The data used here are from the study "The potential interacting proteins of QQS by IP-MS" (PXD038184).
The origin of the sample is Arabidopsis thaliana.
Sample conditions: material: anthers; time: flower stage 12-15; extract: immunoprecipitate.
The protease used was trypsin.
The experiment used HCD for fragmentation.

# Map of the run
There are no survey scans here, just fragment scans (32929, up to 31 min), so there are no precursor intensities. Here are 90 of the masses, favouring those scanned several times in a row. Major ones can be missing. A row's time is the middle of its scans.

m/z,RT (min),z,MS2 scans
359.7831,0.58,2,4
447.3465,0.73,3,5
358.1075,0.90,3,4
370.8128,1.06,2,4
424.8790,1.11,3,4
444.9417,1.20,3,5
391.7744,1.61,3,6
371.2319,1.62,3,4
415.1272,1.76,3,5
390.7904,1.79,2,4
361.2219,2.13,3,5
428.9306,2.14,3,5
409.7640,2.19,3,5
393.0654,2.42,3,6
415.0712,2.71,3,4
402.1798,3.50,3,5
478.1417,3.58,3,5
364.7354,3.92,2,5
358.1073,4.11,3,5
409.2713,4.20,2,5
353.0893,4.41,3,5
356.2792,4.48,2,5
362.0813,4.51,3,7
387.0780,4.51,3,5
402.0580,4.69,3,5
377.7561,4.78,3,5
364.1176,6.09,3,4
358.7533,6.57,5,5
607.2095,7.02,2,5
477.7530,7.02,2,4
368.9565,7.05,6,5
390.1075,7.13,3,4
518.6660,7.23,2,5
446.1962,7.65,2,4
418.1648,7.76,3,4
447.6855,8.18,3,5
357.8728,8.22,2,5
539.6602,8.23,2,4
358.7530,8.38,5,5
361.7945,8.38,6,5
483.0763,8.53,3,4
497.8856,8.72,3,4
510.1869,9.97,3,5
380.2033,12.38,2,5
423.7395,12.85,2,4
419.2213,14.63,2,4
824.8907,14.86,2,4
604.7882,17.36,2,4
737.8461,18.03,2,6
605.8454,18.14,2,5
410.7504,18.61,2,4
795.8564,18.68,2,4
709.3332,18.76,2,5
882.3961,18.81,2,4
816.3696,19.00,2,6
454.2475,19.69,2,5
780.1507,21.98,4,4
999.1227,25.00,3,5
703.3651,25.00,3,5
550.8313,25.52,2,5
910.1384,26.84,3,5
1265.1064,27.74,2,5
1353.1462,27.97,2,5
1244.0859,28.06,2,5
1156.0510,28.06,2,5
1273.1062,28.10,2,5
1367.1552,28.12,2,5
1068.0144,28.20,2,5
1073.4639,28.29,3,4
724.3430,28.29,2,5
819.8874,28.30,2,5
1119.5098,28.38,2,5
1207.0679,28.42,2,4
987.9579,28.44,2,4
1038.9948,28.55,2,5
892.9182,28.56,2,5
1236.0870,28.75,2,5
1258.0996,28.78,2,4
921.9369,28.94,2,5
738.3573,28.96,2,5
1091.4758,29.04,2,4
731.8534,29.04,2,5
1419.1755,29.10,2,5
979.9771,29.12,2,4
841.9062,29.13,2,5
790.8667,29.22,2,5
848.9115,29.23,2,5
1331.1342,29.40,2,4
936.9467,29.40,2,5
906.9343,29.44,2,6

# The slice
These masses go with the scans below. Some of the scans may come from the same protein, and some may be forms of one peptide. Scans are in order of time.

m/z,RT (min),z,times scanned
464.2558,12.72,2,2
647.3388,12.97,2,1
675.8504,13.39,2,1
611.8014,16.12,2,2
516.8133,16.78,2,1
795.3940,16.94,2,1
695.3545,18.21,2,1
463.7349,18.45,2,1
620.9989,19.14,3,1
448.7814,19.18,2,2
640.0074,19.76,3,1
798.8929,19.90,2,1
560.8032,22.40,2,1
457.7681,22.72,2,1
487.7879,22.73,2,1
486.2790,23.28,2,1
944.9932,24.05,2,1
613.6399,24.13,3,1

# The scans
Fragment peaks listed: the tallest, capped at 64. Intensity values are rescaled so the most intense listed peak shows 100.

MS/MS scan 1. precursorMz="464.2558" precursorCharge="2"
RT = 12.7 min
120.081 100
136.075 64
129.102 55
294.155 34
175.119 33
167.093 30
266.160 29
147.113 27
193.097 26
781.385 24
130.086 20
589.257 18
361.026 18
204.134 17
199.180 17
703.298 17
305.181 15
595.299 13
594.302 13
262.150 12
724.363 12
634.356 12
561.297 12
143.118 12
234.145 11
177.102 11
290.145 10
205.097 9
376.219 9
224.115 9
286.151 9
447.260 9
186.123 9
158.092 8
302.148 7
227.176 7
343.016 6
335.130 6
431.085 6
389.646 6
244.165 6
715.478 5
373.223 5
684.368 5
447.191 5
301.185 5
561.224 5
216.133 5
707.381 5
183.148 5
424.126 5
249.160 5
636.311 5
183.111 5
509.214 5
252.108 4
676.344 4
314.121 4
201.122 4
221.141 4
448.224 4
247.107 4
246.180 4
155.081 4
Ions assigned:
  147.113 y1 +K
  234.145 y2 +S
  634.356 y6
  294.155 b2 +H[Carbamidomethyl]V
  448.224 b4 +PG
  595.299 b5 +F
  129.102 y1-H2O
  130.086 y1-NH3
  216.133 y2-H2O
  167.093 a1
  266.160 a2
  302.148 internal-PGF
  120.081 imm F
Putative peptide: H[Carbamidomethyl]VPGFVSK
Estimated probability: 0.35
Other candidates: [Carbamidomethyl]-HVPGFVSK [0.30]; something unlisted [0.35]
These differ only in where the modification sits.
From: Peroxiredoxin-2E, chloroplastic (PRXIIE, Q949U7), if the peptide is right

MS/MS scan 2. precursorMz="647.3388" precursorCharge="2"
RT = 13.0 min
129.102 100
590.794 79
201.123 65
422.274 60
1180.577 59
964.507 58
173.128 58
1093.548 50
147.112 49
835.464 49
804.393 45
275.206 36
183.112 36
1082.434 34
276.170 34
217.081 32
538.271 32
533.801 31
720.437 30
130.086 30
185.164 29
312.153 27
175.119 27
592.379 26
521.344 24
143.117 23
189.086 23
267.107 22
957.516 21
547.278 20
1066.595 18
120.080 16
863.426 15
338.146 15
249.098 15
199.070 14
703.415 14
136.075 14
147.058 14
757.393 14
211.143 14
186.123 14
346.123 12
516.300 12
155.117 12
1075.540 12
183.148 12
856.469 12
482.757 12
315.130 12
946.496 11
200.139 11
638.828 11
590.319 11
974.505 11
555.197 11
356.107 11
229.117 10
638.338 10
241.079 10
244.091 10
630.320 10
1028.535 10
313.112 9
Ions assigned:
  147.112 y1 +K
  275.206 y2 +K
  422.274 y3 +F
  521.344 y4 +V
  592.379 y5 +A
  720.437 y6 +Q
  835.464 y7 +D
  964.507 y8 +E
  482.757 y8^2+
  1093.548 y9 +E
  547.278 y9^2+
  1180.577 y10 +S
  590.794 y10^2+
  201.123 b2 +LS
  129.102 y1-H2O
  130.086 y1-NH3
  703.415 y6-NH3
  946.496 y8-H2O
  1075.540 y9-H2O
  538.271 y9-H2O^2+
  183.112 b2-H2O
  312.153 b3-H2O
  173.128 a2
  638.828 precursor-NH3^2+
  189.086 internal-SE-CO
  199.070 internal-SE-H2O
  217.081 internal-SE
  244.091 internal-DQ
  276.170 internal-FK
  315.130 internal-DQA
  346.123 internal-SEE
  120.080 imm F
Putative peptide: LSEEDQAVFKK
Estimated probability: 0.99
Other candidates: none close
From: Translationally-controlled tumor protein 1 (TCTP1, P31265)

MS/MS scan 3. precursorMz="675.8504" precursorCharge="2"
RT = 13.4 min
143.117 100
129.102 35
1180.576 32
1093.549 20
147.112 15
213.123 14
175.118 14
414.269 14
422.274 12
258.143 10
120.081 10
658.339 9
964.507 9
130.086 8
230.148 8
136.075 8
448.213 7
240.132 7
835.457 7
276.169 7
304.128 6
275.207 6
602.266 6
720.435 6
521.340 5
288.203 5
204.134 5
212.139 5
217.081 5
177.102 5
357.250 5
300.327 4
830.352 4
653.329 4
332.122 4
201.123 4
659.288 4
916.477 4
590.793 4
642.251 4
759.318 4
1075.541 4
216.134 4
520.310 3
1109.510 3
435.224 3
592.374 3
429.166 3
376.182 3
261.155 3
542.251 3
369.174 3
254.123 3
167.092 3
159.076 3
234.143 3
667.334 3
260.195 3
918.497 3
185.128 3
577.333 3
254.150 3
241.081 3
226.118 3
Against scan 2, the neutral mass is about 57.02 Da heavier. The peaks in common include scan 2's y4, y5, y6, y7, y8, y9, y10 and y10^2+. Shifted by that mass: that scan's b2 to 258.143.
Ions assigned:
  147.112 y1 +K
  275.207 y2 +K
  422.274 y3 +F
  521.340 y4 +V
  592.374 y5 +A
  720.435 y6 +Q
  835.457 y7 +D
  964.507 y8 +E
  1093.549 y9 +E
  1180.576 y10 +S
  590.793 y10^2+
  258.143 b2 +[Carbamidomethyl]-LS
  759.318 b6
  830.352 b7 +A
  129.102 y1-H2O
  130.086 y1-NH3
  1075.541 y9-H2O
  240.132 b2-H2O
  369.174 b3-H2O
  143.117 a1
  230.148 a2
  667.334 precursor-NH3^2+
  217.081 internal-SE
  276.169 internal-FK
  120.081 imm F
Putative peptide: [Carbamidomethyl]-LSEEDQAVFKK
Estimated probability: 0.85
Other candidates: something unlisted [0.15]
From: Translationally-controlled tumor protein 1 (TCTP1, P31265)

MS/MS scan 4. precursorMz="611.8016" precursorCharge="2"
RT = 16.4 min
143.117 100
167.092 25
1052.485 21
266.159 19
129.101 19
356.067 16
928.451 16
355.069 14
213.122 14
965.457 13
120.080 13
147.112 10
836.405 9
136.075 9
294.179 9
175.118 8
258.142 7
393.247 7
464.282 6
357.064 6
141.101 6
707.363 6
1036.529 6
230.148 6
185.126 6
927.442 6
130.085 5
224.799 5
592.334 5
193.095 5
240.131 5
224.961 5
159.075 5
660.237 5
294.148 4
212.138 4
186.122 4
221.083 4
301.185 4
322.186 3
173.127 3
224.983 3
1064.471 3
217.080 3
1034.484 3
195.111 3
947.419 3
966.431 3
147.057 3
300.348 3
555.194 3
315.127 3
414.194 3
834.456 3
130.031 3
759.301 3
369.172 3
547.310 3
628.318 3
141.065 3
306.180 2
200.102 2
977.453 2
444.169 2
Against scan 3, this peptide measures about 128.10 Da lighter. The peaks in common include scan 3's b2, b6 and y1. Shifted by that mass: that scan's y3 to 294.179 (y2 here), y4 to 393.247 (y3 here), y5 to 464.282 (y4 here), y6 to 592.334 (y5 here), y7 to 707.363 (y6 here).
Ions assigned:
  147.112 y1 +K
  294.179 y2 +F
  393.247 y3 +V
  464.282 y4 +A
  592.334 y5 +Q
  707.363 y6 +D
  836.405 y7 +E
  965.457 y8 +E
  1052.485 y9 +S
  258.142 b2 +[Carbamidomethyl]-LS
  759.301 b6
  129.101 y1-H2O
  130.085 y1-NH3
  947.419 y8-H2O
  1034.484 y9-H2O
  240.131 b2-H2O
  369.172 b3-H2O
  143.117 a1
  230.148 a2
  200.102 internal-QA
  217.080 internal-SE
  315.127 internal-DQA
  414.194 internal-DQAV
  444.169 internal-EDQA
  120.080 imm F
Putative peptide: [Carbamidomethyl]-LSEEDQAVFK
Estimated probability: 0.85
Other candidates: something unlisted [0.15]
From: Translationally-controlled tumor protein 1 (TCTP1, P31265)

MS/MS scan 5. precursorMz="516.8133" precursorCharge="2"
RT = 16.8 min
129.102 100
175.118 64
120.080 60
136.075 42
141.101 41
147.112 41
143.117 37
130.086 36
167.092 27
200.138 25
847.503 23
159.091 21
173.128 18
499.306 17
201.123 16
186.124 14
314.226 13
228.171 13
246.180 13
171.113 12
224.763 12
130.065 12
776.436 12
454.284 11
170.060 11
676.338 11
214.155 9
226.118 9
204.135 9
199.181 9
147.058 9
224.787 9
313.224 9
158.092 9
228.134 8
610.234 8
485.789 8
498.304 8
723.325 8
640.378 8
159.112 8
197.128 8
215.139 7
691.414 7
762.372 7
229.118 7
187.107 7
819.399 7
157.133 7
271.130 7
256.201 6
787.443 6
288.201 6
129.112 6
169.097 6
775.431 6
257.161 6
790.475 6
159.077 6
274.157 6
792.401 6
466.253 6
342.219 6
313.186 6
Ions assigned:
  147.112 y1 +K
  246.180 y2 +V
  691.414 y6
  790.475 y7 +V
  847.503 y8 +G
  186.124 b1 +[Carbamidomethyl]-K
  342.219 b3 +GV
  640.378 b6 +AIN
  787.443 b7 +F
  129.102 y1-H2O
  130.086 y1-NH3
  228.171 y2-H2O
  226.118 b2-NH3
  228.134 internal-GVA
  120.080 imm F
Putative peptide: [Carbamidomethyl]-KGVAINFVK
Estimated probability: 0.65
Other candidates: K[Carbamidomethyl]GVAINFVK [0.20]
These differ only in where the modification sits.
From: Eukaryotic initiation factor 4A-III homolog (EIF4A3, Q94A52)

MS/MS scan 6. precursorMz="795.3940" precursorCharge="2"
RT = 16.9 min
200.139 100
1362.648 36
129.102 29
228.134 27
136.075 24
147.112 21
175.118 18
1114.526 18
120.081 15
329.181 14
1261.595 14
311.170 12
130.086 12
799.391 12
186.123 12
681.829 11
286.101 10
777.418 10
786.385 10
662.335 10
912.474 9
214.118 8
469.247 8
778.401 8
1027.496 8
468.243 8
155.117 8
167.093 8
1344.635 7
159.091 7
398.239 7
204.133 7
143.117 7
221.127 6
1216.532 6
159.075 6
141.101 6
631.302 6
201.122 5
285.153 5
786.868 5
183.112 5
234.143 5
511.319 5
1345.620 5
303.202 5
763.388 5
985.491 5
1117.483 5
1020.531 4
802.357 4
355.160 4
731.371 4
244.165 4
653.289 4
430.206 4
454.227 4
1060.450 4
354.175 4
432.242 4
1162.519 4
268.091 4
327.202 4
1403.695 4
Ions assigned:
  147.112 y1 +K
  303.202 y3 +GV
  432.242 y4 +E
  662.335 y6 +TE
  799.391 y7 +H
  912.474 y8 +L
  1027.496 y9 +D
  1114.526 y10 +S
  1261.595 y11 +F
  631.302 y11^2+
  1362.648 y12 +T
  681.829 y12^2+
  731.371 y13^2+ +V
  228.134 b2 +[Carbamidomethyl]-AV
  329.181 b3 +T
  129.102 y1-H2O
  130.086 y1-NH3
  1344.635 y12-H2O
  1345.620 y12-NH3
  311.170 b3-H2O
  200.139 a2
  786.385 precursor-H2O^2+
  786.868 precursor-NH3^2+
  183.112 internal-VT-H2O
  201.122 internal-VT
  120.081 imm F
Putative peptide: [Carbamidomethyl]-AVTFSDLHTEEGVK
Estimated probability: 0.65
Other candidates: something unlisted [0.35]
From: Elongation factor 1-beta 2 (At5g19510, Q9SCX3), if the peptide is right

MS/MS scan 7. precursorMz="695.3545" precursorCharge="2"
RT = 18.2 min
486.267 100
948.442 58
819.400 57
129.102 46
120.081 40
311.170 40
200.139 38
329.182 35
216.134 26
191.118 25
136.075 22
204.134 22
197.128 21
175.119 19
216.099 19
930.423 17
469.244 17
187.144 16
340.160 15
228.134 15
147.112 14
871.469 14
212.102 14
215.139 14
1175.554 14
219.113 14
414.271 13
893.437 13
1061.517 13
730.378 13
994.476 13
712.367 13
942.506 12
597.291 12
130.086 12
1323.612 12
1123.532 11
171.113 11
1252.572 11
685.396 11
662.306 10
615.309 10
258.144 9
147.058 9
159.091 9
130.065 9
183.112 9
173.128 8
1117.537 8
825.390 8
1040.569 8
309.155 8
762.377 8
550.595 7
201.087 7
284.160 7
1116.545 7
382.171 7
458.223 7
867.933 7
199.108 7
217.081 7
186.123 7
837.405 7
Ions assigned:
  147.112 y1 +K
  486.267 y4 +PNQ
  615.309 y5 +E
  762.377 y6 +F
  819.400 y7 +G
  948.442 y8 +E
  1061.517 y9 +I
  215.139 b2 +LT
  329.182 b3 +N
  129.102 y1-H2O
  130.086 y1-NH3
  258.144 y2-NH3
  469.244 y4-NH3
  930.423 y8-H2O
  197.128 b2-H2O
  311.170 b3-H2O
  187.144 a2
  200.139 internal-NI-CO
  212.102 internal-PN
  216.099 internal-TN
  228.134 internal-NI
  340.160 internal-PNQ
  458.223 internal-TNIE
  120.081 imm F
Putative peptide: LTNIEGFEPNQK
Estimated probability: 0.99
Other candidates: none close
From: Large ribosomal subunit protein uL3c (RPL3A, Q9SKX4)

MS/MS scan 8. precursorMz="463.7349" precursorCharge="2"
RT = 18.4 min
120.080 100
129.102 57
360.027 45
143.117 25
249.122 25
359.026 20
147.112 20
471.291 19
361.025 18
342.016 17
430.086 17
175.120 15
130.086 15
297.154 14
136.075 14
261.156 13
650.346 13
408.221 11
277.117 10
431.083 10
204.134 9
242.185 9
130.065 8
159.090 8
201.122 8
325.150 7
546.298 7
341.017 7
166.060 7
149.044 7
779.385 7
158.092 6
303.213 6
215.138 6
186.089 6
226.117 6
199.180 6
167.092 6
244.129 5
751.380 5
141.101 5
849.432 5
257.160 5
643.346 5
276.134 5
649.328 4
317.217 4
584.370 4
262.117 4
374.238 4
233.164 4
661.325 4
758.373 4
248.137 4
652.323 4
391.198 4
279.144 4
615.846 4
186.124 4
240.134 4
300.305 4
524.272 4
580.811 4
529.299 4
Ions assigned:
  147.112 y1 +K
  261.156 y2 +N
  408.221 y3 +F
  650.346 y5 +EI
  779.385 y6 +E
  277.117 b2 +FE
  129.102 y1-H2O
  130.086 y1-NH3
  244.129 y2-NH3
  391.198 y3-NH3
  249.122 a2
  120.080 imm F
Putative peptide: FEEIFNK
Estimated probability: 0.98
Other candidates: none close
From: Probable peroxygenase 7 (PXG7, B3H7A9) (or a close relative)

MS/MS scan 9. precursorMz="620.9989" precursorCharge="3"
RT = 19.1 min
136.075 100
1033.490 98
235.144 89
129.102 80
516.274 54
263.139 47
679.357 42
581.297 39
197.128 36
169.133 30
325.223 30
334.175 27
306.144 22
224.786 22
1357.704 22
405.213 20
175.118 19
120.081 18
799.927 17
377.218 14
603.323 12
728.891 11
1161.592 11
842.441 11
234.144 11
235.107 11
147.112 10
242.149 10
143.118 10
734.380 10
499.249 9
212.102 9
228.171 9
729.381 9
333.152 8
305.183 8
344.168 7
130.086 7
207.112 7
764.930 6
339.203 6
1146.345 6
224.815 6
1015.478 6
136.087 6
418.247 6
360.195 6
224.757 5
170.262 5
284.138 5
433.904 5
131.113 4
Ions assigned:
  147.112 y1 +K
  234.144 y2 +S
  305.183 y3 +A
  516.274 y5 +PN
  734.380 y7 +AF
  1033.490 y10 +PSD
  1161.592 y11 +K
  581.297 y11^2+
  1357.704 y13 +PV
  679.357 y13^2+
  728.891 y14^2+ +V
  799.927 y16^2+ +AA
  263.139 b2 +VY
  334.175 b3 +A
  405.213 b4 +A
  129.102 y1-H2O
  130.086 y1-NH3
  499.249 y5-NH3
  1015.478 y10-H2O
  235.144 a2
  377.218 a4
  169.133 internal-VP-CO
  197.128 internal-VP
  207.112 internal-YA-CO
  212.102 internal-PN
  228.171 internal-VK
  235.107 internal-YA
  242.149 internal-AAV
  306.144 internal-YAA
  325.223 internal-PVK
  339.203 internal-AAVP
  120.081 imm F
  136.075 imm Y
Putative peptide: VYAAVPVKPSDAFPNASK
Estimated probability: 0.99
Other candidates: none close
From: Elongation factor 1-beta 2 (At5g19510, Q9SCX3)

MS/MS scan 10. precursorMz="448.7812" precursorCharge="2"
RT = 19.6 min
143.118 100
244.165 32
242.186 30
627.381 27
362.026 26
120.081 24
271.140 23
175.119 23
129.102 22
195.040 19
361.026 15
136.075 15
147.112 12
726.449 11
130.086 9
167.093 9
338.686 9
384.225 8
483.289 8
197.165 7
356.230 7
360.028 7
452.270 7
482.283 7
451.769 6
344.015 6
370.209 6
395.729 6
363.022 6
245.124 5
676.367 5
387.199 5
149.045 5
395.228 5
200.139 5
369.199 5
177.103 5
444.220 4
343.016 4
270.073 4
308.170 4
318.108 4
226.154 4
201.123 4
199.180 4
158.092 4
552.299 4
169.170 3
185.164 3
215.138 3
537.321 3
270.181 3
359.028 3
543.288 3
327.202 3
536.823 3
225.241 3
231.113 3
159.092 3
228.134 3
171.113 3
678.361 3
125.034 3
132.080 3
Ions assigned:
  147.112 y1 +K
  244.165 y2 +P
  627.381 y6
  726.449 y7 +V
  171.113 b1 +[Carbamidomethyl]-I
  270.181 b2 +V
  327.202 b3 +G
  129.102 y1-H2O
  130.086 y1-NH3
  226.154 y2-H2O
  143.118 a1
  242.186 a2
  271.140 internal-GVN
  370.209 internal-VGVN
  384.225 internal-GVNI
Putative peptide: [Carbamidomethyl]-IVGVNIPK
Estimated probability: 0.90
Other candidates: none close
From: Large ribosomal subunit protein uL3c (RPL3A, Q9SKX4)

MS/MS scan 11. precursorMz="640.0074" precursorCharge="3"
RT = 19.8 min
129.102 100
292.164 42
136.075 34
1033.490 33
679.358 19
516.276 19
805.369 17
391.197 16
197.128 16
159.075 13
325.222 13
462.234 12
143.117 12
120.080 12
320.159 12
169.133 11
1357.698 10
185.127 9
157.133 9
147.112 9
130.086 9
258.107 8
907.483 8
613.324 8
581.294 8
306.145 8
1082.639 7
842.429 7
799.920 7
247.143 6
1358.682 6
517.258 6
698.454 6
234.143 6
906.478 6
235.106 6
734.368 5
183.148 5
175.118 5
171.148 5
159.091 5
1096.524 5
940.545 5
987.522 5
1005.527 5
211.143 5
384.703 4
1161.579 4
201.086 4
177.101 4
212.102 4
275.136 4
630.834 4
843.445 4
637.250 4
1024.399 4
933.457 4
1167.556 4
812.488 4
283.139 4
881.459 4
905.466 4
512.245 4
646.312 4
Against scan 9, the neutral mass is about 57.03 Da heavier. Recurring here: scan 9's y2, y5, y10, y11, y11^2+, y13, y13^2+ and y16^2+. Moved by the same mass: that scan's b2 to 320.159, b3 to 391.197, b4 to 462.234.
Ions assigned:
  147.112 y1 +K
  234.143 y2 +S
  516.276 y5 +PNA
  1033.490 y10
  517.258 y10^2+
  1161.579 y11 +K
  581.294 y11^2+
  630.834 y12^2+ +V
  1357.698 y13 +P
  679.358 y13^2+
  799.920 y16^2+ +AAV
  881.459 y17^2+ +Y
  320.159 b2 +[Carbamidomethyl]-VY
  391.197 b3 +A
  462.234 b4 +A
  130.086 y1-NH3
  646.312 y6-NH3
  129.102 a1
  292.164 a2
  159.075 internal-AS
  169.133 internal-VP-CO
  197.128 internal-VP
  212.102 internal-PN
  235.106 internal-YA
  283.139 internal-PNA
  306.145 internal-YAA
  325.222 internal-PVK
  120.080 imm F
  136.075 imm Y
Putative peptide: [Carbamidomethyl]-VYAAVPVKPSDAFPNASK
Estimated probability: 0.85
Other candidates: something unlisted [0.15]
From: Elongation factor 1-beta 2 (At5g19510, Q9SCX3)

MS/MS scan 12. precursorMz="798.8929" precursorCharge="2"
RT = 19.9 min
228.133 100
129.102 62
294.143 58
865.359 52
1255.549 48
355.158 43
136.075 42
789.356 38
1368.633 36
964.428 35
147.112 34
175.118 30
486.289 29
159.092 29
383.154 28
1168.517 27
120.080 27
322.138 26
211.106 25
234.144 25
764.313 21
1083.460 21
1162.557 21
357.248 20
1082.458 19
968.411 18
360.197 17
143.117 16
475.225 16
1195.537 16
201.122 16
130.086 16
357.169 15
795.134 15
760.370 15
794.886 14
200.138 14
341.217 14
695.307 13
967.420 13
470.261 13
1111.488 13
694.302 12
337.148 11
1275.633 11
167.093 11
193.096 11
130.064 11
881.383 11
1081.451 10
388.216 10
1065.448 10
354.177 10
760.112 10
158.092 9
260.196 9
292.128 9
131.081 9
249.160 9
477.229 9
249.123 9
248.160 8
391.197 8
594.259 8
Ions assigned:
  147.112 y1 +K
  388.216 y7^2+
  1162.557 y11
  1275.633 y12 +I
  322.138 b2 +[Carbamidomethyl]-TY
  694.302 b6
  129.102 y1-H2O
  130.086 y1-NH3
  131.081 a1
  294.143 a2
  136.075 imm Y
Putative peptide: [Carbamidomethyl]-TYISGDQLSVDDVK
Estimated probability: 0.35
Other candidates: something unlisted [0.65]
From: Elongation factor 1-beta 2 (At5g19510, Q9SCX3) (or a close relative), if the peptide is right

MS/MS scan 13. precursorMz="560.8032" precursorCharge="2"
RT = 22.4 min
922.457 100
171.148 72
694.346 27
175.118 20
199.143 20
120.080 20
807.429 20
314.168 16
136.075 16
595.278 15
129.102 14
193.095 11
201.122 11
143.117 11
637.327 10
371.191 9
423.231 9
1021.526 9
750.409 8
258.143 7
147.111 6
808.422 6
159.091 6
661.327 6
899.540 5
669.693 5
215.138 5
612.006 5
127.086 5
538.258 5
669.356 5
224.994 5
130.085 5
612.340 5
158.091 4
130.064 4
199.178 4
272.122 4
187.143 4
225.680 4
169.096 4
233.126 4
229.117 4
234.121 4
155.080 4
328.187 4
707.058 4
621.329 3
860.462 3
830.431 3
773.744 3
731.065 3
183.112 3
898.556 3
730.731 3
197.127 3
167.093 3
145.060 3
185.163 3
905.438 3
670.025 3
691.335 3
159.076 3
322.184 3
Ions assigned:
  175.118 y1 +R
  322.184 y2 +F
  423.231 y3 +T
  595.278 y4 +D[Carbamidomethyl]
  694.346 y5 +V
  807.429 y6 +I
  922.457 y7 +D
  1021.526 y8 +V
  199.143 b2 +VV
  314.168 b3 +D
  158.091 y1-NH3
  905.438 y7-NH3
  171.148 a2
  201.122 internal-DI-CO
  229.117 internal-DI
  272.122 internal-VD[Carbamidomethyl]
  120.080 imm F
Putative peptide: VVDIVD[Carbamidomethyl]TFR
Estimated probability: 0.70
Other candidates: something unlisted [0.30]
From: Translationally-controlled tumor protein 1 (TCTP1, P31265), if the peptide is right

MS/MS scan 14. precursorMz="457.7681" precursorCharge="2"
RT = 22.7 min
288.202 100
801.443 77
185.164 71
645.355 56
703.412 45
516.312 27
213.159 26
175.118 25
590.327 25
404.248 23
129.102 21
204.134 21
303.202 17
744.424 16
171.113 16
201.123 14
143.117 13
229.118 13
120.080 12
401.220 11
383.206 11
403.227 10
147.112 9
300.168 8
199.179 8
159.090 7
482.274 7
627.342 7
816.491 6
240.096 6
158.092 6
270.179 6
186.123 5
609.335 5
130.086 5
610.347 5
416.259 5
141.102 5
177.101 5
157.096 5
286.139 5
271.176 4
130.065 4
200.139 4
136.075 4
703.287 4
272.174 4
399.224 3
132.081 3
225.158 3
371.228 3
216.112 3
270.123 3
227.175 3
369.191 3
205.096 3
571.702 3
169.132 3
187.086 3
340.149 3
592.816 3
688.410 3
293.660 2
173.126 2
Ions assigned:
  175.118 y1 +R
  288.202 y2 +L
  403.227 y3 +D
  516.312 y4 +L
  645.355 y5 +E
  744.424 y6 +V
  801.443 y7 +G
  401.220 y7^2+
  171.113 b2 +LG
  270.179 b3 +V
  399.224 b4 +E
  158.092 y1-NH3
  271.176 y2-NH3
  143.117 a2
  371.228 a4
  129.102 internal-GV-CO
  157.096 internal-GV
  201.123 internal-VE-CO
  229.118 internal-VE
  286.139 internal-GVE
Putative peptide: LGVELDLR
Estimated probability: 0.99
Other candidates: none close
From: Peroxiredoxin-2E, chloroplastic (PRXIIE, Q949U7)

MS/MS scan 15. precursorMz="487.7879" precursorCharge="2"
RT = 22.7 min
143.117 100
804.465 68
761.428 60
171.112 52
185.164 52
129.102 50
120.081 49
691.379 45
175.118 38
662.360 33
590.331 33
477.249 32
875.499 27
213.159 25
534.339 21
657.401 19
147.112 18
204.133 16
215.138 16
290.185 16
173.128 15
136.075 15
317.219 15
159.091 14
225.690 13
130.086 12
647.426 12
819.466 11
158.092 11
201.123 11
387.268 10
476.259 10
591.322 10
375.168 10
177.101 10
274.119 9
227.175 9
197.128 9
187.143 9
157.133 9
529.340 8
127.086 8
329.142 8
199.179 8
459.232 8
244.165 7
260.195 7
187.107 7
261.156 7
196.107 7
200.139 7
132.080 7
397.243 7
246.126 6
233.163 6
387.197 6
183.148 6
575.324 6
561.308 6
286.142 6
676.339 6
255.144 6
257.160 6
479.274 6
Ions assigned:
  147.112 y1 +K
  204.133 y2 +G
  317.219 y3 +L
  477.249 y4 +C[Carbamidomethyl]
  590.331 y5 +L
  691.379 y6 +T
  804.465 y7 +L
  875.499 y8 +A
  171.112 b2 +VA
  129.102 y1-H2O
  130.086 y1-NH3
  187.107 y2-NH3
  143.117 a2
  479.274 precursor-NH3^2+
  375.168 internal-TLC[Carbamidomethyl]
Putative peptide: VALTLC[Carbamidomethyl]LGK
Estimated probability: 0.75
Other candidates: VAITLC[Carbamidomethyl]LGK [0.25]
Leucine and isoleucine cannot be told apart here.
From: ABC transporter E family member 2 (ABCE2, Q8LPJ4) (or a close relative)

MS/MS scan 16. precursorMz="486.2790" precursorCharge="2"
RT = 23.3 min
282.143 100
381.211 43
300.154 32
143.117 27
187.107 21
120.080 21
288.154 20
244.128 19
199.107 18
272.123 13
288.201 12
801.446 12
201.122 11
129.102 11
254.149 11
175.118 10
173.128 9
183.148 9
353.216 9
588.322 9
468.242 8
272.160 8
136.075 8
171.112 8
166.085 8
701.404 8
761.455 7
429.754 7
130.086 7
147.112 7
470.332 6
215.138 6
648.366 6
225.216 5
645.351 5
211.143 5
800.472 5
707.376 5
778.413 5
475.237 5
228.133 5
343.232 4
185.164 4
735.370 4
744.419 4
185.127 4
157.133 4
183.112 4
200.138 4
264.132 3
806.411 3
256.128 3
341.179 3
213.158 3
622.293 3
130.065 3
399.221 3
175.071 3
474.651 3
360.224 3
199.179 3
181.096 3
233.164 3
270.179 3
Ions assigned:
  175.118 y1 +R
  288.201 y2 +L
  645.351 y5 +ELD
  744.419 y6 +V
  801.446 y7 +G
  171.112 b1 +[Carbamidomethyl]-L
  228.133 b2 +G
  143.117 a1
  200.138 a2
Putative peptide: [Carbamidomethyl]-LGVELDLR
Estimated probability: 0.40
Other candidates: something unlisted [0.60]
From: Peroxiredoxin-2E, chloroplastic (PRXIIE, Q949U7), if the peptide is right

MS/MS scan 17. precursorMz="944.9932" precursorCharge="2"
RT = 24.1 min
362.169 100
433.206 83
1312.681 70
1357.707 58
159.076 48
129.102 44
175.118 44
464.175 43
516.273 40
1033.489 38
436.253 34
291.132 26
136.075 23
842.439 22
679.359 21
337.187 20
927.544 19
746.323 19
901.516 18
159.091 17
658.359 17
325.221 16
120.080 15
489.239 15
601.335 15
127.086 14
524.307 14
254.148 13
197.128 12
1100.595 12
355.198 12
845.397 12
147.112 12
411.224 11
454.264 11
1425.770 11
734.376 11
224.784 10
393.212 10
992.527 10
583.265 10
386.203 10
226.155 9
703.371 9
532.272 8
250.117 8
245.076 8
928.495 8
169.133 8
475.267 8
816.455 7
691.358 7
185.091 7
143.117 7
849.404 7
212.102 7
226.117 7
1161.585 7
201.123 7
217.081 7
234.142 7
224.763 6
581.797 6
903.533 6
Relative to scan 9, the neutral mass is about 28.00 Da heavier. Recurring here: scan 9's y1, y2, y5, y7, y10, y11, y13 and y13^2+. Shifted by that mass: scan 9's b2 to 291.132, b3 to 362.169, b4 to 433.206.
Ions assigned:
  147.112 y1 +K
  234.142 y2 +S
  516.273 y5 +PNA
  734.376 y7 +AF
  849.404 y8 +D
  1033.489 y10 +PS
  1161.585 y11 +K
  1357.707 y13 +PV
  679.359 y13^2+
  291.132 b2 +[Formyl]-VY
  362.169 b3 +A
  433.206 b4 +A
  532.272 b5 +V
  129.102 y1-H2O
  325.221 internal-PVK
  120.080 imm F
  136.075 imm Y
Putative peptide: [Formyl]-VYAAVPVKPSDAFPNASK
Estimated probability: 0.90
Other candidates: none close
From: Elongation factor 1-beta 2 (At5g19510, Q9SCX3)

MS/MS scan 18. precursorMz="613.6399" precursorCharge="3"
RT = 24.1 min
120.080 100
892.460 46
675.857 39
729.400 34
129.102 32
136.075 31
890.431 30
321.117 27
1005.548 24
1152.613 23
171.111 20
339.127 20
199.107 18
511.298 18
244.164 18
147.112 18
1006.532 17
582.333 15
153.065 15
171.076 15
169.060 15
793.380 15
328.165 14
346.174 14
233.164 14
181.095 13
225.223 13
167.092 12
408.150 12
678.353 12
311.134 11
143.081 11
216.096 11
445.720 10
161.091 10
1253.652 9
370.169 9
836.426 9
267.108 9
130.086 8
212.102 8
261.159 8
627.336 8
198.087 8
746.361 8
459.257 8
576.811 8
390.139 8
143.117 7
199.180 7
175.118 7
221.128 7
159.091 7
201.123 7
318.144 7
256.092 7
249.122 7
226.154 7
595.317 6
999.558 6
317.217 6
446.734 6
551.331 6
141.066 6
Ions assigned:
  147.112 y1 +K
  317.217 y3 +GL
  511.298 y4 +H[Carbamidomethyl]
  582.333 y5 +A
  729.400 y6 +F
  892.460 y7 +Y
  446.734 y7^2+
  1005.548 y8 +L
  1152.613 y9 +F
  576.811 y9^2+
  1253.652 y10 +T
  627.336 y10^2+
  675.857 y11^2+ +P
  129.102 y1-H2O
  130.086 y1-NH3
  169.060 b2-H2O
  256.092 b3-H2O
  143.117 internal-GL-CO
  171.111 internal-GL
  181.095 internal-PT-H2O
  198.087 internal-TN-H2O
  199.107 internal-PT
  212.102 internal-NP
  216.096 internal-TN
  221.128 internal-TF-CO
  233.164 internal-FL-CO
  249.122 internal-TF
  261.159 internal-FL
  328.165 internal-PTF-H2O
  346.174 internal-PTF
  459.257 internal-PTFL
  120.080 imm F
  136.075 imm Y
Putative peptide: EGSTNPTFLYFAH[Carbamidomethyl]GLK
Estimated probability: 0.75
Other candidates: something unlisted [0.25]
From: Translationally-controlled tumor protein 1 (TCTP1, P31265), if the peptide is right

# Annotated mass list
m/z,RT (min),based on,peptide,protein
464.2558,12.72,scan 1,H[Carbamidomethyl]VPGFVSK (only a guess),"PRXIIE, if the peptide is right"
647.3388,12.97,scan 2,LSEEDQAVFKK,TCTP1
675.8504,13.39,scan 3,[Carbamidomethyl]-LSEEDQAVFKK,TCTP1
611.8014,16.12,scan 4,[Carbamidomethyl]-LSEEDQAVFK,TCTP1
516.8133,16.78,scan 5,[Carbamidomethyl]-KGVAINFVK (site uncertain),EIF4A3
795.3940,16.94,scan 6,[Carbamidomethyl]-AVTFSDLHTEEGVK (uncertain),"At5g19510, if the peptide is right"
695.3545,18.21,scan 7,LTNIEGFEPNQK,RPL3A
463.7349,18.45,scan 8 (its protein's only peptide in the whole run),FEEIFNK,PXG7 (or a close relative) (rests on one peptide)
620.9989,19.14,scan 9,VYAAVPVKPSDAFPNASK,At5g19510
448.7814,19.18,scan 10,[Carbamidomethyl]-IVGVNIPK,RPL3A
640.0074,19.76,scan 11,[Carbamidomethyl]-VYAAVPVKPSDAFPNASK,At5g19510
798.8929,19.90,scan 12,[Carbamidomethyl]-TYISGDQLSVDDVK (only a guess),"At5g19510 (or a close relative), if the peptide is right"
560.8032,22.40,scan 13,VVDIVD[Carbamidomethyl]TFR (uncertain),"TCTP1, if the peptide is right"
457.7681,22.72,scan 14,LGVELDLR,PRXIIE
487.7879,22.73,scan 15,VALTLC[Carbamidomethyl]LGK (I or L uncertain),ABCE2 (or a close relative)
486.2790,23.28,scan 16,[Carbamidomethyl]-LGVELDLR (only a guess),"PRXIIE, if the peptide is right"
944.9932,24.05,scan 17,[Formyl]-VYAAVPVKPSDAFPNASK,At5g19510
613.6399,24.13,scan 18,EGSTNPTFLYFAH[Carbamidomethyl]GLK (uncertain),"TCTP1, if the peptide is right"

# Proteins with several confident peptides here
- Scans 2, 3 and 4: 2 peptides of Translationally-controlled tumor protein 1 (TCTP1, P31265). These scans cover residues 102-112 of its 168 residues. Scans 13 and 18 may belong here too.
- Scans 7 and 10: 2 peptides of Large ribosomal subunit protein uL3c (RPL3A, Q9SKX4). These scans cover residues 139-150 and 263-270 of its 271 residues.